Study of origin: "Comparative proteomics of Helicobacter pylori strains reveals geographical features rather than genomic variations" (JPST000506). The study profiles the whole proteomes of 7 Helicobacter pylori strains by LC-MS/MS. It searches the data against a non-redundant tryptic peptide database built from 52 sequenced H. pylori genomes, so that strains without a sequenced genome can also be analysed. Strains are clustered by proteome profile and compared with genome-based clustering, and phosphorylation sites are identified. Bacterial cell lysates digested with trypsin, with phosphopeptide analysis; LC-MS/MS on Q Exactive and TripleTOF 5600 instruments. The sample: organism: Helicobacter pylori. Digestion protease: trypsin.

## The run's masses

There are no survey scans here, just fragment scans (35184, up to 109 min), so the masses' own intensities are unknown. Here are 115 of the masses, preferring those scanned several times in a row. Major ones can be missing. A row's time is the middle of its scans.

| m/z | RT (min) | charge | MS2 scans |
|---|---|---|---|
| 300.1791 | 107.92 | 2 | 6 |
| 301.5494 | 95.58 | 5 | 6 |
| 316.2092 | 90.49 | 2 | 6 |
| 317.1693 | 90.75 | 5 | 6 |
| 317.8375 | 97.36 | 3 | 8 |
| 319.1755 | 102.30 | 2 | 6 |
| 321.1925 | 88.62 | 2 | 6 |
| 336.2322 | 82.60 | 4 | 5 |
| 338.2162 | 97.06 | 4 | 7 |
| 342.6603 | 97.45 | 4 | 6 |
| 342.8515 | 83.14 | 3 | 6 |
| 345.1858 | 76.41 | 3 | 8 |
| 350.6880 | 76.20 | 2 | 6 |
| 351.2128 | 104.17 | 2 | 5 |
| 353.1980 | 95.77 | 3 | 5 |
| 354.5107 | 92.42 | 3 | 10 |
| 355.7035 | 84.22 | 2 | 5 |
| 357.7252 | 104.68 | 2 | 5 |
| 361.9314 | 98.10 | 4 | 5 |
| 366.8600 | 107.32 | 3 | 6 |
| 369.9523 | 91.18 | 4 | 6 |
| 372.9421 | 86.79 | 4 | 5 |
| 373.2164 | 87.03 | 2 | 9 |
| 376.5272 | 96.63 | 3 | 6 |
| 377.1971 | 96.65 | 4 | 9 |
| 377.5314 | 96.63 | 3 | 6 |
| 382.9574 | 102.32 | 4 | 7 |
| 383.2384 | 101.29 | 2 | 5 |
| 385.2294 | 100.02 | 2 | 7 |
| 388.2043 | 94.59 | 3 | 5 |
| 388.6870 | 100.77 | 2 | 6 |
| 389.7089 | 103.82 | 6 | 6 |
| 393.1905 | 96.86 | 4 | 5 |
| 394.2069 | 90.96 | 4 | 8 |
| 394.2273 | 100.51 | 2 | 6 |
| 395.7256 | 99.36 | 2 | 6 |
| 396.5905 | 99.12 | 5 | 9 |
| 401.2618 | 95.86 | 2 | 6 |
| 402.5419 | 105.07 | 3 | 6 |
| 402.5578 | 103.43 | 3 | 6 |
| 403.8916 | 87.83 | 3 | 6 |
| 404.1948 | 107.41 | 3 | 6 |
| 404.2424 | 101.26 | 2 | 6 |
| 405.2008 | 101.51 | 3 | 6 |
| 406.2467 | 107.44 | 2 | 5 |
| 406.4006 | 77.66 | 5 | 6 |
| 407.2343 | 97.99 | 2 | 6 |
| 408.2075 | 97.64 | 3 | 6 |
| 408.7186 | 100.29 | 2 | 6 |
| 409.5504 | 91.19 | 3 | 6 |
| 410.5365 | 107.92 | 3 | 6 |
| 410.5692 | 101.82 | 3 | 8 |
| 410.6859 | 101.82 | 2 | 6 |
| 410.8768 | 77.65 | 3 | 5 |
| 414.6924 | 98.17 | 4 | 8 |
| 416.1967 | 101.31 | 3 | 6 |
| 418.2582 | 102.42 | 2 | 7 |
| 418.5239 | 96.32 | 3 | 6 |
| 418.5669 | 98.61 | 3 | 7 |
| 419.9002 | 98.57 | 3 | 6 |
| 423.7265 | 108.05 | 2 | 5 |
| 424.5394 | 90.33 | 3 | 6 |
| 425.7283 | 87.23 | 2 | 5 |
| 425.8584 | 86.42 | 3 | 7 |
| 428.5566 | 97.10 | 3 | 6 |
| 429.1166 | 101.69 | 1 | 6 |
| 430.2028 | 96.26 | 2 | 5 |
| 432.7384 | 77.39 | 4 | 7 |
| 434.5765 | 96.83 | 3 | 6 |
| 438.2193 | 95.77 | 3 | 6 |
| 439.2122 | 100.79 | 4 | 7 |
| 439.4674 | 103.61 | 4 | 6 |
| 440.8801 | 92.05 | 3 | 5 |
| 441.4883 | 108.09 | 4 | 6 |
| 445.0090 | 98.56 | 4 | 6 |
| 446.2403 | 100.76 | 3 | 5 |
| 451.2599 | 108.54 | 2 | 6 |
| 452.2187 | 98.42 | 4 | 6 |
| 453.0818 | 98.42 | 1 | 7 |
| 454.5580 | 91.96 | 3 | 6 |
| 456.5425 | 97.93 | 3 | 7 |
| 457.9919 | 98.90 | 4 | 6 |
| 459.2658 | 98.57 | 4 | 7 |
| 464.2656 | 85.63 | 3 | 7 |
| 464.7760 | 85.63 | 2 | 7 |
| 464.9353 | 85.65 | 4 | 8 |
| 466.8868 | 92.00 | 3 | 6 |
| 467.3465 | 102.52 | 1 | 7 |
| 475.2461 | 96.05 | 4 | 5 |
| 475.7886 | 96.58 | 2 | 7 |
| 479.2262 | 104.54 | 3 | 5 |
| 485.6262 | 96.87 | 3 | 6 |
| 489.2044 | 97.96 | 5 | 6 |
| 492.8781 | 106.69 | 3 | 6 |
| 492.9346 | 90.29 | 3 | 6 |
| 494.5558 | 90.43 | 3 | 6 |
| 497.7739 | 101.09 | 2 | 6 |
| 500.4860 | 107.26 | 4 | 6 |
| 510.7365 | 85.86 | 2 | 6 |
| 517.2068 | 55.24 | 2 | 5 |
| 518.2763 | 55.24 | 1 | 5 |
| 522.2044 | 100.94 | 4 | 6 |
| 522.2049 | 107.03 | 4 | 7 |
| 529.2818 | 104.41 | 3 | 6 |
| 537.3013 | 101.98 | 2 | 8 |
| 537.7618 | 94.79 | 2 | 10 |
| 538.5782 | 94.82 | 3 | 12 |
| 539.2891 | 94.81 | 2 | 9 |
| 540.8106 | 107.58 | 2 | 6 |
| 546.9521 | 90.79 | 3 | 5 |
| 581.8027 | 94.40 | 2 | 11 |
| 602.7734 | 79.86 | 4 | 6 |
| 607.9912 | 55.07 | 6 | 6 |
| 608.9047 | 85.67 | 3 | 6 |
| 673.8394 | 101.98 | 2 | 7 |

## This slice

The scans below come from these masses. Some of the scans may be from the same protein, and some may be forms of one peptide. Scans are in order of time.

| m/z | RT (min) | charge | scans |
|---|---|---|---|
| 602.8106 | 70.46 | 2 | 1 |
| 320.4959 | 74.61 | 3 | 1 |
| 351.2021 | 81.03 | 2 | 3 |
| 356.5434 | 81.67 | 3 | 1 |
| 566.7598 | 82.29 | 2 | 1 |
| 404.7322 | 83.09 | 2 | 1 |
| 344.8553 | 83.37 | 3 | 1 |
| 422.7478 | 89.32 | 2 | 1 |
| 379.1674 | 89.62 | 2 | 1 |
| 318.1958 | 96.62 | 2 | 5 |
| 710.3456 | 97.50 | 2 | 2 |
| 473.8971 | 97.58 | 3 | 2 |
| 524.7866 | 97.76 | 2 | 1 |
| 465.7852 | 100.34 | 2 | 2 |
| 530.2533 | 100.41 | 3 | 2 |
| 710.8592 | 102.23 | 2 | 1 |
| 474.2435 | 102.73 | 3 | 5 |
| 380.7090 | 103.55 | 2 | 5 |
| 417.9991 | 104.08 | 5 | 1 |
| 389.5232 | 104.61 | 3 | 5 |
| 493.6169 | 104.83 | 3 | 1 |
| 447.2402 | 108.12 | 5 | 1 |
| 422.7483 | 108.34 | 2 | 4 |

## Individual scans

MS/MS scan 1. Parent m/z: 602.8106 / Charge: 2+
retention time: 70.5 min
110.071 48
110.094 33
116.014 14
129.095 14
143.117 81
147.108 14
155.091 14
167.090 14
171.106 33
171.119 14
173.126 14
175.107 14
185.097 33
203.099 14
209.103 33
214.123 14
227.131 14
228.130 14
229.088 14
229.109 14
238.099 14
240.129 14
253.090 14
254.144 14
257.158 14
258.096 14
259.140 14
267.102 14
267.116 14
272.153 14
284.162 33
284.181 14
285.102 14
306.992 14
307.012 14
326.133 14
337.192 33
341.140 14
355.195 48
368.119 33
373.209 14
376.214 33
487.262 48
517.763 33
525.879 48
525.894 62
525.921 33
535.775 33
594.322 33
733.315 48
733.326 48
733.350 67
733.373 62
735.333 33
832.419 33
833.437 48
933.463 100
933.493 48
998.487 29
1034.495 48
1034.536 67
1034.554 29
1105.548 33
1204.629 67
Interpreted peaks: 147.11 y1 +K; 376.21 y3 +TQ; 733.35 y6 +NNE; 832.42 y7 +V; 933.46 y8 +T; 1034.50 y9 +T; 517.76 y9++; 1105.55 y10 +A; 171.12 b2 +VA; 272.15 b3 +T; 373.21 b4 +T; 257.16 y2-H2O; 487.26 y4-H2O; 254.14 b3-H2O; 355.20 b4-H2O; 143.12 a2; 594.32 parent-NH3++; 1204.63 parent
Likeliest peptide: VATTVNNETQK 80%; alternatively AVTTVNNETQK 15%
Different peptides fit this precursor.

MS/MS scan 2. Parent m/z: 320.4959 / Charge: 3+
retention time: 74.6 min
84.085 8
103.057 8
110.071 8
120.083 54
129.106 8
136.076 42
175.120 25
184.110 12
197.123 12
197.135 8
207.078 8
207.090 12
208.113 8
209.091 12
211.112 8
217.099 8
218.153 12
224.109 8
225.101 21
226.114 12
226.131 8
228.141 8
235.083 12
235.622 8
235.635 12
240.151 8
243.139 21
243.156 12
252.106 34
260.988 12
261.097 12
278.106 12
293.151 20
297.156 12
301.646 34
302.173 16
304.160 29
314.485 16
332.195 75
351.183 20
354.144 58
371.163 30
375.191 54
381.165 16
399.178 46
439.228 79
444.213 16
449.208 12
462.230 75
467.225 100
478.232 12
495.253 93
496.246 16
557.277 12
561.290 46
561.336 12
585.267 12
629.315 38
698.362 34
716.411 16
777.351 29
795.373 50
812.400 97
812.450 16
Interpreted peaks: 175.12 y1 +R; 304.16 y2 +E; 375.19 y3 +A; 462.23 y4 +S; 561.29 y5 +V; 698.36 y6 +H; 812.40 y7 +N; 399.18 b3 +FNH; 585.27 b5 +VS; 293.15 b5++; 444.21 y4-H2O; 795.37 y7-NH3; 381.17 b3-H2O; 557.28 a5; 314.49 parent-H2O+++; 110.07 imm H; 120.08 imm F
Likeliest peptide: FNHVSAER 99%

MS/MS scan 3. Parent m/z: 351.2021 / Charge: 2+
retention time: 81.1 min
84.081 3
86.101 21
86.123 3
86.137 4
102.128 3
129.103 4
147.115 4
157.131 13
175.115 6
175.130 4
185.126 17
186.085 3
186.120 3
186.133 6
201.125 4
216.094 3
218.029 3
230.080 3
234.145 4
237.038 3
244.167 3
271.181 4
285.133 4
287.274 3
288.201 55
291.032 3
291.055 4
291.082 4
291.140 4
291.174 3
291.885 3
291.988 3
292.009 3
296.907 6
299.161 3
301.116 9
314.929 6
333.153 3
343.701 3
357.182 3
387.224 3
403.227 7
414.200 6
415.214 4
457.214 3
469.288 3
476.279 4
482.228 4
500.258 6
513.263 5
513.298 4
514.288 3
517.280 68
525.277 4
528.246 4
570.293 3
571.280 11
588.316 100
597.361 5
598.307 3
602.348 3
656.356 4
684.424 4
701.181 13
Interpreted peaks: 175.12 y1 +R; 288.20 y2 +L; 301.12 b4; 414.20 b5 +L; 271.18 y2-NH3; 216.09 a3
Likeliest peptide: GGEGLLR 75%; alternatively something else 25%

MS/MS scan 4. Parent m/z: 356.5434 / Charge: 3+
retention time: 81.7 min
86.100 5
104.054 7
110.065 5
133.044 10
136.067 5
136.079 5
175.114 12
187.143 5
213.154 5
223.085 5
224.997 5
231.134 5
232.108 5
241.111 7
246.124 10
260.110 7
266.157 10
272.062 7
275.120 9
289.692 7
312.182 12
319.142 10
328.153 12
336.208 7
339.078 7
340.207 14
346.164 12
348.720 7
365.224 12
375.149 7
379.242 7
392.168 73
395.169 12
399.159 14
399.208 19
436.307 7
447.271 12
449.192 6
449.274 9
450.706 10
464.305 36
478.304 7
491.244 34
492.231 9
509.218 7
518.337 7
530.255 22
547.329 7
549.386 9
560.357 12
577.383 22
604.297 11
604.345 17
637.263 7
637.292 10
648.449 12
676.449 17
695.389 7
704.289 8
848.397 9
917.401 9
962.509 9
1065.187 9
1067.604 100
Interpreted peaks: 175.11 y1 +R; 392.17 y3 +C[Carbamidomethyl]G; 491.24 y4 +V; 246.12 y4++; 604.35 y5 +L; 266.16 b2 +KH; 365.22 b3 +V; 464.31 b4 +V; 577.38 b5 +L; 676.45 b6 +V; 447.27 b8++ +C[Carbamidomethyl]G; 375.15 y3-NH3; 560.36 b5-NH3; 436.31 a4; 549.39 a5; 648.45 a6; 1067.60 parent; 336.21 int(HVV); 133.04 imm C(cam)
Likeliest peptide: KHVVLVC[Carbamidomethyl]GR 99%
Probably mixed in: HHAYQC[Carbamidomethyl]VMSHR (4+, m/z 357.16): 275.12 b2; 312.18 y2; 346.16 b3; 399.21 y3; 509.22 b4; 530.26 y4; 637.29 b5; 917.40 y7

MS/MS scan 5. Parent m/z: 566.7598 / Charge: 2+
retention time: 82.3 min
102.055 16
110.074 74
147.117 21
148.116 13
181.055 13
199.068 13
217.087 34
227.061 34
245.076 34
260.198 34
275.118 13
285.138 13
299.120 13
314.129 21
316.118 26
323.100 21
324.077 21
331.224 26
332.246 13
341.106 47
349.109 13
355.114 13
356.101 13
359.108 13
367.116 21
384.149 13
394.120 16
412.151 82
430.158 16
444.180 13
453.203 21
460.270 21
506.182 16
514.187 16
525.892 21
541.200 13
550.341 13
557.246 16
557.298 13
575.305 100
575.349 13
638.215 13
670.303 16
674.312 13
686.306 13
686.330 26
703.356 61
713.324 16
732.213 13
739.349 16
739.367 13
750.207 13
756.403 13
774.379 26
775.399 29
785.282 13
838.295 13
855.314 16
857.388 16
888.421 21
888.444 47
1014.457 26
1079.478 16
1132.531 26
Interpreted peaks: 147.12 y1 +K; 260.20 y2 +I; 331.22 y3 +A; 460.27 y4 +E; 575.31 y5 +D; 703.36 y6 +Q; 774.38 y7 +A; 888.44 y8 +N; 245.08 b2 +ED; 359.11 b3 +N; 430.16 b4 +A; 557.30 y5-H2O; 686.33 y6-NH3; 756.40 y7-H2O; 227.06 b2-H2O; 341.11 b3-H2O; 412.15 b4-H2O; 541.20 b5-NH3; 785.28 b7-NH3; 855.31 b8-H2O; 102.06 a1; 217.09 a2; 316.12 int(DEA)
Likeliest peptide: EDNAQDEAIK 99%

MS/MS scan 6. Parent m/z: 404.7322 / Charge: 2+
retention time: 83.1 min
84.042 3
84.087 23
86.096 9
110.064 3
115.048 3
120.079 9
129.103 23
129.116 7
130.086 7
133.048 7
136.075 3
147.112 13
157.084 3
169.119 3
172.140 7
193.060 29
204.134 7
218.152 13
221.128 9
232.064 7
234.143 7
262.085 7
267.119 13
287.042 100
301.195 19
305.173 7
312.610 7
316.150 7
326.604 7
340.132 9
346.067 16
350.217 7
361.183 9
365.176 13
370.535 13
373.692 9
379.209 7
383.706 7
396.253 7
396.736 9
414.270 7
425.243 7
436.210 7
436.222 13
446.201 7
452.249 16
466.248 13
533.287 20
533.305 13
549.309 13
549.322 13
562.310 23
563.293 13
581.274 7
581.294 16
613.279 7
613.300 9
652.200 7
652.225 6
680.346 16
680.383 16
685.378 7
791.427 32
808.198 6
Interpreted peaks: 147.11 y1 +K; 218.15 y2 +A; 305.17 y3 +S; 452.25 y4 +F; 581.29 y5 +E; 680.35 y6 +V; 129.10 y1-H2O; 130.09 y1-NH3; 563.29 y5-H2O; 84.04 imm E-H2O; 120.08 imm F
Likeliest peptide: KVEFSAK 90%

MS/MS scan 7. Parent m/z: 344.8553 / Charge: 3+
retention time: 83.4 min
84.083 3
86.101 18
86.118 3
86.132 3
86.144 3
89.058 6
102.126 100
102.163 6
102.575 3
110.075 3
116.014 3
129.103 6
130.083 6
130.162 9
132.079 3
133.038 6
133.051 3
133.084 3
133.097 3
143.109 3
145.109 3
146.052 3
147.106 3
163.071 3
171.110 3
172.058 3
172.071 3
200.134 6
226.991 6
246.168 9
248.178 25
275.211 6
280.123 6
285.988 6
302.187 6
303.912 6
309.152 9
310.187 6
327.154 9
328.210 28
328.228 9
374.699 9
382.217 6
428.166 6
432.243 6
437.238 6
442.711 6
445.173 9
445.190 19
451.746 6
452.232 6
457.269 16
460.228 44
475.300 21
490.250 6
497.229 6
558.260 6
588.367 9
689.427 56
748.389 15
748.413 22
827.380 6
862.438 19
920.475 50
Interpreted peaks: 147.11 y1 +K; 275.21 y2 +K; 475.30 y4 +EA; 588.37 y5 +L; 748.41 y6 +C[Carbamidomethyl]; 374.70 y6++; 862.44 y7 +N; 460.23 y8++ +G; 171.11 b2 +LG; 445.19 b4 +NC[Carbamidomethyl]; 558.26 b5 +L; 129.10 y1-H2O; 130.08 y1-NH3; 328.23 y3-H2O; 457.27 y4-H2O; 428.17 b4-NH3; 84.08 imm K-NH3
Likeliest peptide: LGNC[Carbamidomethyl]LEAKK 99%

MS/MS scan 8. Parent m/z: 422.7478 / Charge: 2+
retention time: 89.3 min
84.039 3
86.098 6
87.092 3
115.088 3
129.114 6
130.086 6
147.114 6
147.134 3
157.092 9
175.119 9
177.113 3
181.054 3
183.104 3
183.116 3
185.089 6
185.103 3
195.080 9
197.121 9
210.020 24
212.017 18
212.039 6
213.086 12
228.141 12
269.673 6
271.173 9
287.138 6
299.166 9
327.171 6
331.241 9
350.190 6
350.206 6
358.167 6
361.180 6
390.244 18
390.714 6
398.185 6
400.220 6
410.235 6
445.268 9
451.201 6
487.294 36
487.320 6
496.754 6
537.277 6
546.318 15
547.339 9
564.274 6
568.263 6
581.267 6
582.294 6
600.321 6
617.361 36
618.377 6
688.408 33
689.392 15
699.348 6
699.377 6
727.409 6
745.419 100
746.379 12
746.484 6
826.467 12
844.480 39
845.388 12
Interpreted peaks: 147.11 y1 +K; 331.24 y3 +AL; 445.27 y4 +N; 546.32 y5 +T; 617.36 y6 +A; 688.41 y7 +A; 745.42 y8 +G; 157.09 b2 +VG; 228.14 b3 +A; 299.17 b4 +A; 400.22 b5 +T; 130.09 y1-NH3; 600.32 y6-NH3; 727.41 y8-H2O; 568.26 b7-NH3; 271.17 a4; 844.48 parent; 287.14 int(ATN); 358.17 int(AATN); 86.10 imm L/I
Likeliest peptide: VGAATNALK 99%

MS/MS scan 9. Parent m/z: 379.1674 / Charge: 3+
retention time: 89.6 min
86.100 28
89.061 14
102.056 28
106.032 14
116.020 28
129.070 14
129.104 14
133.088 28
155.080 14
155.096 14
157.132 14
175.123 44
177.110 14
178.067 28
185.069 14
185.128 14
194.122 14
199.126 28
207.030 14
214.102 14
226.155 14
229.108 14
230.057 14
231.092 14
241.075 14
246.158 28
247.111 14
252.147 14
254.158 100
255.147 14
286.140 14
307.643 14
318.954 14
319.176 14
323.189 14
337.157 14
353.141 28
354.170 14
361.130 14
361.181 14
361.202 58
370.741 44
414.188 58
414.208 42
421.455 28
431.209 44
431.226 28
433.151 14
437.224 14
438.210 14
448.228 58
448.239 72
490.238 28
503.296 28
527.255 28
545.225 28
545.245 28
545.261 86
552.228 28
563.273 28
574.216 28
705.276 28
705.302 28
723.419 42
Interpreted peaks: 361.20 y2 +WR; 448.23 y3 +S; 254.16 b2 +RP; 414.19 b3 +C[Carbamidomethyl]; 574.22 b4 +C[Carbamidomethyl]; 431.21 y3-NH3; 545.25 y4-NH3; 705.28 y5-NH3; 353.14 y5-NH3++; 433.15 y6-NH3++
Likeliest peptide: RPC[Carbamidomethyl]C[Carbamidomethyl]NSWR 99%

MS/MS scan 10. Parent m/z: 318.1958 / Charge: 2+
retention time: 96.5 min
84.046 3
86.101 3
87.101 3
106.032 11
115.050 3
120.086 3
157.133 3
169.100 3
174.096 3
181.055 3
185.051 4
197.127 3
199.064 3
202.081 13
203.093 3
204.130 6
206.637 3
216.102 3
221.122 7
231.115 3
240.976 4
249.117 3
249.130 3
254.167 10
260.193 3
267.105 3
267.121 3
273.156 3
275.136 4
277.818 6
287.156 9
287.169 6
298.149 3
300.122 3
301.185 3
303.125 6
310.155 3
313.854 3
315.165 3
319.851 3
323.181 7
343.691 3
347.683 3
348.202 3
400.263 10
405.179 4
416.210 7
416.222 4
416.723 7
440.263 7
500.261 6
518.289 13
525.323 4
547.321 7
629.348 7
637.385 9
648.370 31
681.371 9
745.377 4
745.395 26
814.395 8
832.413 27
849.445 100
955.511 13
Interpreted peaks: none
Likeliest peptide: unknown

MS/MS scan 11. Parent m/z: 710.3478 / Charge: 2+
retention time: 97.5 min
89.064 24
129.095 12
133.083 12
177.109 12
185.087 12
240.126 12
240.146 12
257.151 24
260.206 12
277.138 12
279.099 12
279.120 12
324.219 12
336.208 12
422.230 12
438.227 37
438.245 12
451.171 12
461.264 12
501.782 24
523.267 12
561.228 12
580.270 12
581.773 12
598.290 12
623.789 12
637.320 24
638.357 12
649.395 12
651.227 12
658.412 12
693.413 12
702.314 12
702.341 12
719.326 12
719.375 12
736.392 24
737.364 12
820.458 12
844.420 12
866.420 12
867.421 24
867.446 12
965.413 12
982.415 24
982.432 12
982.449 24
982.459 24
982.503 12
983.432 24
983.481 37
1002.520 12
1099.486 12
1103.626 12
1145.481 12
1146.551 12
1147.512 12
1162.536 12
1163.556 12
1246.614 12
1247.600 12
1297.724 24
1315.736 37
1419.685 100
Interpreted peaks: 438.23 y3 +YQK; 422.23 b4; 523.27 b5 +T; 637.32 b6 +N; 736.39 b7 +V; 867.42 b8 +M; 982.45 b9 +D; 1145.48 b10 +Y; 623.79 y11-NH3++; 277.14 b2-NH3; 719.38 b7-NH3; 965.41 b9-NH3; 1419.69 parent
Likeliest peptide: RHGATNVMDYQK 99%

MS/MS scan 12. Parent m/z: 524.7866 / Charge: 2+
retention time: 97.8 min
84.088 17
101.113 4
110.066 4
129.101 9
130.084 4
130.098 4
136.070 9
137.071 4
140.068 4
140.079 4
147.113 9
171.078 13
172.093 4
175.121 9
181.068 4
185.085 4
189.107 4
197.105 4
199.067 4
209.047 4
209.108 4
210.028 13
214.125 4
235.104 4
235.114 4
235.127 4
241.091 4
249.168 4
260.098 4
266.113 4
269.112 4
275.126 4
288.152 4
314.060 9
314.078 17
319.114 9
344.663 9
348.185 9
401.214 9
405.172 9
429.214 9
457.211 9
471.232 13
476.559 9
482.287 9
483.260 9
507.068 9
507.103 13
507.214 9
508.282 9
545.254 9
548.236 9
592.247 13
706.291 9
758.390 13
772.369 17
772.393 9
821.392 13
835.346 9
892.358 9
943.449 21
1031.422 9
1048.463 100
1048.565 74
Interpreted peaks: 147.11 y1 +K; 821.39 y6; 129.10 y1-H2O; 130.08 y1-NH3; 1048.57 parent
Likeliest peptide: KVSTWHYK 90%

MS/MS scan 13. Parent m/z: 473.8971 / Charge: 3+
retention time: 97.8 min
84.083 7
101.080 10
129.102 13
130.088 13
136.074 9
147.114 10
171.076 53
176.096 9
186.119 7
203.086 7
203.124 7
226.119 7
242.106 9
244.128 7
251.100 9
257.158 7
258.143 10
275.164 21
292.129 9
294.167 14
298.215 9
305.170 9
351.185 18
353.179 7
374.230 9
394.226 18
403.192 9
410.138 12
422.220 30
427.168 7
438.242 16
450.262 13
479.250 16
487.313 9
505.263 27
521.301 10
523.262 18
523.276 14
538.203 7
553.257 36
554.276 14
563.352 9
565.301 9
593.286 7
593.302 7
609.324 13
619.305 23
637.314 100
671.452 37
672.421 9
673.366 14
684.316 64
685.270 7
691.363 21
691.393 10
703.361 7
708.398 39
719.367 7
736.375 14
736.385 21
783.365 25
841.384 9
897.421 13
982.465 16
The same neutral mass as scan 11, in a different charge state and at about the same time. The peaks in common include that scan's b4, b5, b6, b7 and b9.
Interpreted peaks: 147.11 y1 +K; 275.16 y2 +Q; 438.24 y3 +Y; 553.26 y4 +D; 684.32 y5 +M; 783.37 y6 +V; 897.42 y7 +N; 294.17 b2 +RH; 351.19 b3 +G; 176.10 b3++; 422.22 b4 +A; 523.28 b5 +T; 637.31 b6 +N; 736.39 b7 +V; 982.47 b9 +MD; 129.10 y1-H2O; 130.09 y1-NH3; 257.16 y2-H2O; 258.14 y2-NH3; 505.26 b5-H2O; 619.31 b6-H2O; 719.37 b7-NH3; 394.23 a4; 609.32 a6; 708.40 a7; 292.13 int(YQ); 410.14 int(MDY); 538.20 int(MDYQ); 84.08 imm K-NH3; 136.07 imm Y
Likeliest peptide: RHGATNVMDYQK 99%

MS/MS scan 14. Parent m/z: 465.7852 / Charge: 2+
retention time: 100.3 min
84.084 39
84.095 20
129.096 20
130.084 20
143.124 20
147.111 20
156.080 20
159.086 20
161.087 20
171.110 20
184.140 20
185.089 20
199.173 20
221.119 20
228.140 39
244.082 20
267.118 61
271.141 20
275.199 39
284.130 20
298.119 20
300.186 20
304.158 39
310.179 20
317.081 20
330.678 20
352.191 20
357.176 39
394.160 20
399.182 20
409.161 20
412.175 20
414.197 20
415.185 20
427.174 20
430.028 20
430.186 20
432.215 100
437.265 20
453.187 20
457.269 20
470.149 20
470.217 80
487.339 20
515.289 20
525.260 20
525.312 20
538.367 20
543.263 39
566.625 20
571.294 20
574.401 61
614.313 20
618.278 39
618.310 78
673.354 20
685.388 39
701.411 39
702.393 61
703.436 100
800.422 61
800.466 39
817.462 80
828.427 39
Interpreted peaks: 147.11 y1 +K; 275.20 y2 +K; 487.34 y4 +VL; 574.40 y5 +S; 703.44 y6 +E; 817.46 y7 +N; 228.14 b2 +IN; 357.18 b3 +E; 543.26 b5 +SV; 130.08 y1-NH3; 800.47 y7-NH3; 427.17 b4-NH3; 525.26 b5-H2O; 457.27 parent-NH3++; 300.19 int(SVL); 430.19 int(NESV)
Likeliest peptide: INESVLKK 99%

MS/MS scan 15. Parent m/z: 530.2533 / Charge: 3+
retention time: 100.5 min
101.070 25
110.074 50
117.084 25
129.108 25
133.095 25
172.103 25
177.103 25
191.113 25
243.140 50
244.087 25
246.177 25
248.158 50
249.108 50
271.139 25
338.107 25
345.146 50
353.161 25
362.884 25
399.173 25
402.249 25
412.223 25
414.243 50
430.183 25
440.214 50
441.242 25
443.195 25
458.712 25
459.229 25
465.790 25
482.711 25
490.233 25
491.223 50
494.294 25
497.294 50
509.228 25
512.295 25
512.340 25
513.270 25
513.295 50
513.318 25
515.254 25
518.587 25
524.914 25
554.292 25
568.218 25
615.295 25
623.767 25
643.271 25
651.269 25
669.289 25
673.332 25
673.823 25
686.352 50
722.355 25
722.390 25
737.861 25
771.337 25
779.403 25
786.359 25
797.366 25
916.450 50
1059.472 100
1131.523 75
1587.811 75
Interpreted peaks: 248.16 y2 +TK; 615.30 y5 +THE; 686.35 y6 +A; 916.45 y8 +TE; 458.71 y8++; 509.23 y9++ +T; 1131.52 y10 +N; 244.09 b2 +[Carbamidomethyl]-AD; 345.15 b3 +T; 673.33 b6 +INT; 669.29 y6-NH3; 797.37 y7-H2O; 722.36 y13-NH3++; 440.21 b4-H2O; 101.07 a1; 110.07 imm H
Likeliest peptide: [Carbamidomethyl]-ADTINTTEATHETK 70%; alternatively something else 30%

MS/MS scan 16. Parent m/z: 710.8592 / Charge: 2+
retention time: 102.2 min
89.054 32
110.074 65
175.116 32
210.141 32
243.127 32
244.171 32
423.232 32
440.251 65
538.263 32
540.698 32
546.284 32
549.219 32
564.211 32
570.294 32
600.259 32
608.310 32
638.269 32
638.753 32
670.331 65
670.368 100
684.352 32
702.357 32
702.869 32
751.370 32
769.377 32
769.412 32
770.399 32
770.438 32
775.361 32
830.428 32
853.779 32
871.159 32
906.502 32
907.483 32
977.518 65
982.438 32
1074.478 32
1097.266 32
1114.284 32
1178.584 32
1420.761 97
Interpreted peaks: 175.12 y1 +R; 440.25 y4 +PPA; 670.37 y6 +TE; 769.41 y7 +V; 906.50 y8 +H; 977.52 y9 +A; 546.28 y10++ +N; 1178.58 y11 +S; 243.13 b2 +LE; 751.37 b7; 423.23 y4-NH3; 702.36 parent-NH3++; 110.07 imm H; 702.87 parent-NH3++ M+1
Likeliest peptide: LESNAHVTEPPAR 99%

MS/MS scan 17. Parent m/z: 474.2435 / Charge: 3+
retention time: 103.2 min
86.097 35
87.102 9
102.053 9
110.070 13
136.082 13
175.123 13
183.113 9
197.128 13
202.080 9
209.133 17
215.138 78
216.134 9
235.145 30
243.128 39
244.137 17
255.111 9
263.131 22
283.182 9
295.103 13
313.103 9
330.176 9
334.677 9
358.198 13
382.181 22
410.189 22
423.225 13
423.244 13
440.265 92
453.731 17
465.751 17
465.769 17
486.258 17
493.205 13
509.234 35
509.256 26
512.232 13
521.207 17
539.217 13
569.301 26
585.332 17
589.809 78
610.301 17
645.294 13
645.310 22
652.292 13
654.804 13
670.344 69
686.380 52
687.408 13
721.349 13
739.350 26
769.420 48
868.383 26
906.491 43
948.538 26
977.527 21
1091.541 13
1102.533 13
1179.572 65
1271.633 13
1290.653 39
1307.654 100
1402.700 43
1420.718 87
Same neutral mass as scan 16, in a different charge state. Recurring here: that scan's b2, y7, y8 and y9.
Interpreted peaks: 175.12 y1 +R; 440.27 y4 +PPA; 569.30 y5 +E; 670.34 y6 +T; 769.42 y7 +V; 906.49 y8 +H; 453.73 y8++; 977.53 y9 +A; 1091.54 y10 +N; 589.81 y11++ +S; 1307.65 y12 +E; 243.13 b2 +LE; 330.18 b3 +S; 652.29 b6 +NAH; 423.24 y4-NH3; 1290.65 y12-NH3; 645.31 y12-H2O++; 215.14 a2; 1420.72 parent; 202.08 int(SN); 86.10 imm L/I; 102.05 imm E; 110.07 imm H; 87.10 imm L/I M+1
Likeliest peptide: LESNAHVTEPPAR 99%

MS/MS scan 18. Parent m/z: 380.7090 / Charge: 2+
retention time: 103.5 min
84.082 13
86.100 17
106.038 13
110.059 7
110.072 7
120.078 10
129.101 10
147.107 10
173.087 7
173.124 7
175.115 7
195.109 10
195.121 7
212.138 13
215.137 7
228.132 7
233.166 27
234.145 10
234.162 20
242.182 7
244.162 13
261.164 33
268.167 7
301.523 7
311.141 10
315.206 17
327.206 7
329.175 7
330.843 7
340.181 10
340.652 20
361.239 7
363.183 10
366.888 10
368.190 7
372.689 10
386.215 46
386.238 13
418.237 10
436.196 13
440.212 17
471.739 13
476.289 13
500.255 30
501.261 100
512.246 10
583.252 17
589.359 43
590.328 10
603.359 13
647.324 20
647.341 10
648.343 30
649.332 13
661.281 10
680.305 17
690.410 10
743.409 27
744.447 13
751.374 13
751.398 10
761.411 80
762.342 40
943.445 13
Interpreted peaks: none
Likeliest peptide: none found

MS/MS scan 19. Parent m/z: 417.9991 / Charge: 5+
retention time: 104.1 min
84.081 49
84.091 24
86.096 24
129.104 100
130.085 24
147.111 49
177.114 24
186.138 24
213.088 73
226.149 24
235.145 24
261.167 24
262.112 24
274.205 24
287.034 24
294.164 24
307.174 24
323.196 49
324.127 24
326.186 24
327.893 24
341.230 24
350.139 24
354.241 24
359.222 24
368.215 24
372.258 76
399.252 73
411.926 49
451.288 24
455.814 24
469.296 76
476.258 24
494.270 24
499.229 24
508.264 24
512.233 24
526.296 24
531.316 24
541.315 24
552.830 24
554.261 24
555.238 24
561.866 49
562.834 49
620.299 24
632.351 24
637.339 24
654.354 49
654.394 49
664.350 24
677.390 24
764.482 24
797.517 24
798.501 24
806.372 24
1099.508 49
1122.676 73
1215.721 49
Interpreted peaks: none
Likeliest peptide: no confident match

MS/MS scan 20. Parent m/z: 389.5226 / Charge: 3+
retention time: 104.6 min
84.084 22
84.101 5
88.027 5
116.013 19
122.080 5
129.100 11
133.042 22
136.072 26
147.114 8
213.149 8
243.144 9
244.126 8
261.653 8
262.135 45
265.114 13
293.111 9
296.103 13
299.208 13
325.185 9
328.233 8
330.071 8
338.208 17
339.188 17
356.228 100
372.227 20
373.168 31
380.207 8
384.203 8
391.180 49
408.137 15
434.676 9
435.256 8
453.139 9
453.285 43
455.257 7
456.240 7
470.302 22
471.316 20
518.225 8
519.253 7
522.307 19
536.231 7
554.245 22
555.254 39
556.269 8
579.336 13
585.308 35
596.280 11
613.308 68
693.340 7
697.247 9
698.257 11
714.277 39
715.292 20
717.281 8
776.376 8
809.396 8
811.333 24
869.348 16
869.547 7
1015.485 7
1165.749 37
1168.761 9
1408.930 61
Interpreted peaks: 147.11 y1 +K; 262.14 y2 +D; 391.18 y3 +E; 554.25 y4 +Y; 714.28 y5 +C[Carbamidomethyl]; 811.33 y6 +P; 434.68 y7++ +G; 299.21 b3 +KGI; 356.23 b4 +G; 453.29 b5 +P; 613.31 b6 +C[Carbamidomethyl]; 776.38 b7 +Y; 129.10 y1-H2O; 244.13 y2-H2O; 373.17 y3-H2O; 536.23 y4-H2O; 697.25 y5-NH3; 338.21 b4-H2O; 596.28 b6-NH3; 328.23 a4; 265.11 int(YE-CO); 293.11 int(YE); 325.19 int(GIGP); 408.14 int(YED); 453.14 int(C[Carbamidomethyl]YE); 133.04 imm C(cam); 715.29 y5 M+1
Likeliest peptide: KGIGPC[Carbamidomethyl]YEDK 99%

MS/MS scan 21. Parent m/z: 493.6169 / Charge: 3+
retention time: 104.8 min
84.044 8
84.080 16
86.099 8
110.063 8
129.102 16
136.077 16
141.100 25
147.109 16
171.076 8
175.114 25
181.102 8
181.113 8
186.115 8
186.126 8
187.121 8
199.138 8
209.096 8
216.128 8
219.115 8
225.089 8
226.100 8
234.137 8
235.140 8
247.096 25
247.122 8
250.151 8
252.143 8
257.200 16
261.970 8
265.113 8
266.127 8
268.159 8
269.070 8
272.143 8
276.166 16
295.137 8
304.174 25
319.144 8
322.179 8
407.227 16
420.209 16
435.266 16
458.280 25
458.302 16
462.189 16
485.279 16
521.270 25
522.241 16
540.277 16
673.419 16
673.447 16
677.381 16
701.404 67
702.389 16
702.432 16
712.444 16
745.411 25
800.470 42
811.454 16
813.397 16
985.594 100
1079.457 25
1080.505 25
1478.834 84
Interpreted peaks: 147.11 y1 +K; 458.30 y4 +PLT; 673.42 y6 +SK; 209.10 b2 +HA; 322.18 b3 +L; 435.27 b4 +I; 677.38 b6 +QN; 129.10 y1-H2O; 304.17 b3-H2O; 181.11 a2; 1478.83 parent; 84.04 imm E-H2O; 84.08 imm K-NH3; 86.10 imm L/I
Likeliest peptide: HALIQNESKPLTK 90%

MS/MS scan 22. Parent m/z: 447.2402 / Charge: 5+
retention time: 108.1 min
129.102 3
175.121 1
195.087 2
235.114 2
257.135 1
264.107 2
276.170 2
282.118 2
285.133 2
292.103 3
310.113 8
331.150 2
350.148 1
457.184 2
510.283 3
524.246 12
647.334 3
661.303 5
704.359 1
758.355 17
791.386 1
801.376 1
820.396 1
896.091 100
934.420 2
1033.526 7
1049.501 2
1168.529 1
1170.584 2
Interpreted peaks: none
Likeliest peptide: no reliable match
Some peaks fit a peptide that may have been co-isolated: DGHFKPHDFSR (3+, m/z 448.21): 175.12 y1; 310.11 b3; 457.18 b4; 524.25 y4; 661.30 y5; 758.36 y6; 934.42 b8; 1033.53 y8; 1168.53 b10; 1170.58 y9

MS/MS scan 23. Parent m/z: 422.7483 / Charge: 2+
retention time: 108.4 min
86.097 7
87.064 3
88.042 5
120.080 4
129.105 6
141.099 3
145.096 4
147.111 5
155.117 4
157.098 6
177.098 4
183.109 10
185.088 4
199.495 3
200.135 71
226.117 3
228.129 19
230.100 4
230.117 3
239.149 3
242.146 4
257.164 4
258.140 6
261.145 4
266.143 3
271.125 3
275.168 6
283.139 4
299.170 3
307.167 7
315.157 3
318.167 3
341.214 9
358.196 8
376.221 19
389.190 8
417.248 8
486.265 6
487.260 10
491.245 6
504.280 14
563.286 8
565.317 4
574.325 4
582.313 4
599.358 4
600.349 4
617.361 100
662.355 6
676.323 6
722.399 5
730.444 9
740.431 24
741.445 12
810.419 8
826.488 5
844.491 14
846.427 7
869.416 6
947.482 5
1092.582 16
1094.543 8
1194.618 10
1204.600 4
Interpreted peaks: 147.11 y1 +K; 275.17 y2 +Q; 376.22 y3 +T; 504.28 y4 +Q; 617.36 y5 +L; 730.44 y6 +I; 228.13 b2 +NI; 341.21 b3 +L; 258.14 y2-NH3; 358.20 y3-H2O; 486.27 y4-H2O; 487.26 y4-NH3; 599.36 y5-H2O; 600.35 y5-NH3; 200.14 a2; 844.49 parent; 242.15 int(LQ); 86.10 imm L/I
Likeliest peptide: NILQTQK 99%

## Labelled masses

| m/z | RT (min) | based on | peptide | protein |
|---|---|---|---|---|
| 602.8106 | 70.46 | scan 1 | VATTVNNETQK (uncertain) | a variant or close relative of cagZeta, if the peptide is right |
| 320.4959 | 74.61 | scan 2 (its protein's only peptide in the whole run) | FNHVSAER | glk (rests on one peptide) |
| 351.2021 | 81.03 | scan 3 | GGEGLLR (uncertain) | pnp, if the peptide is right |
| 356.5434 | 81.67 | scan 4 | KHVVLVC[Carbamidomethyl]GR | trmD |
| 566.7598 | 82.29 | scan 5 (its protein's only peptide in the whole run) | EDNAQDEAIK | Lipoprotein (A0AB37V165) (rests on one peptide) |
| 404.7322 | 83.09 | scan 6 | KVEFSAK | ABC transporter substrate-binding protein (A0A7K1NYG6) |
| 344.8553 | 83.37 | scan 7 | LGNC[Carbamidomethyl]LEAKK | ATP-dependent nuclease subunit B (A0ABD7CC44) |
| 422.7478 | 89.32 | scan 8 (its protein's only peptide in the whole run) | VGAATNALK | asd (rests on one peptide) |
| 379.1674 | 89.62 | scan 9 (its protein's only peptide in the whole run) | RPC[Carbamidomethyl]C[Carbamidomethyl]NSWR | Phosphatase PAP2 family protein (A0A4Y4XBN7) (rests on one peptide) |
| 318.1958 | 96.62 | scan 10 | not assigned | - |
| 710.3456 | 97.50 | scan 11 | RHGATNVMDYQK | a variant or close relative of gltX1 |
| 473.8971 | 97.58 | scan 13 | RHGATNVMDYQK | a variant or close relative of gltX1 |
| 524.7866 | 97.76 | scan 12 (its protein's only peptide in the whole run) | KVSTWHYK | Restriction endonuclease subunit R (A0ABD6HJR4) (rests on one peptide) |
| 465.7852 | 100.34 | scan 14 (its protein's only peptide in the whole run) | INESVLKK | site-specific DNA-methyltransferase (adenine-specific) (A0ABD7CEG4) (rests on one peptide) |
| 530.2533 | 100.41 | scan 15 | [Carbamidomethyl]-ADTINTTEATHETK (uncertain) | cagZeta, if the peptide is right |
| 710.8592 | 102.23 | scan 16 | LESNAHVTEPPAR | topA |
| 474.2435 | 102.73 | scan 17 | LESNAHVTEPPAR | topA |
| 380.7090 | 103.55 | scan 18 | not assigned | - |
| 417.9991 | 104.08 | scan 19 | not assigned | - |
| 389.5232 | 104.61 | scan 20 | KGIGPC[Carbamidomethyl]YEDK | purA |
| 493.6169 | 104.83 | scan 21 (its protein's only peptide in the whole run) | HALIQNESKPLTK | SPOR domain-containing protein (A0A7K1P0Z3) (rests on one peptide) |
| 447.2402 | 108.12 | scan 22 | not assigned | - |
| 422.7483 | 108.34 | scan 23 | NILQTQK | Methyl-accepting chemotaxis protein TlpA (A0A238GTA1) |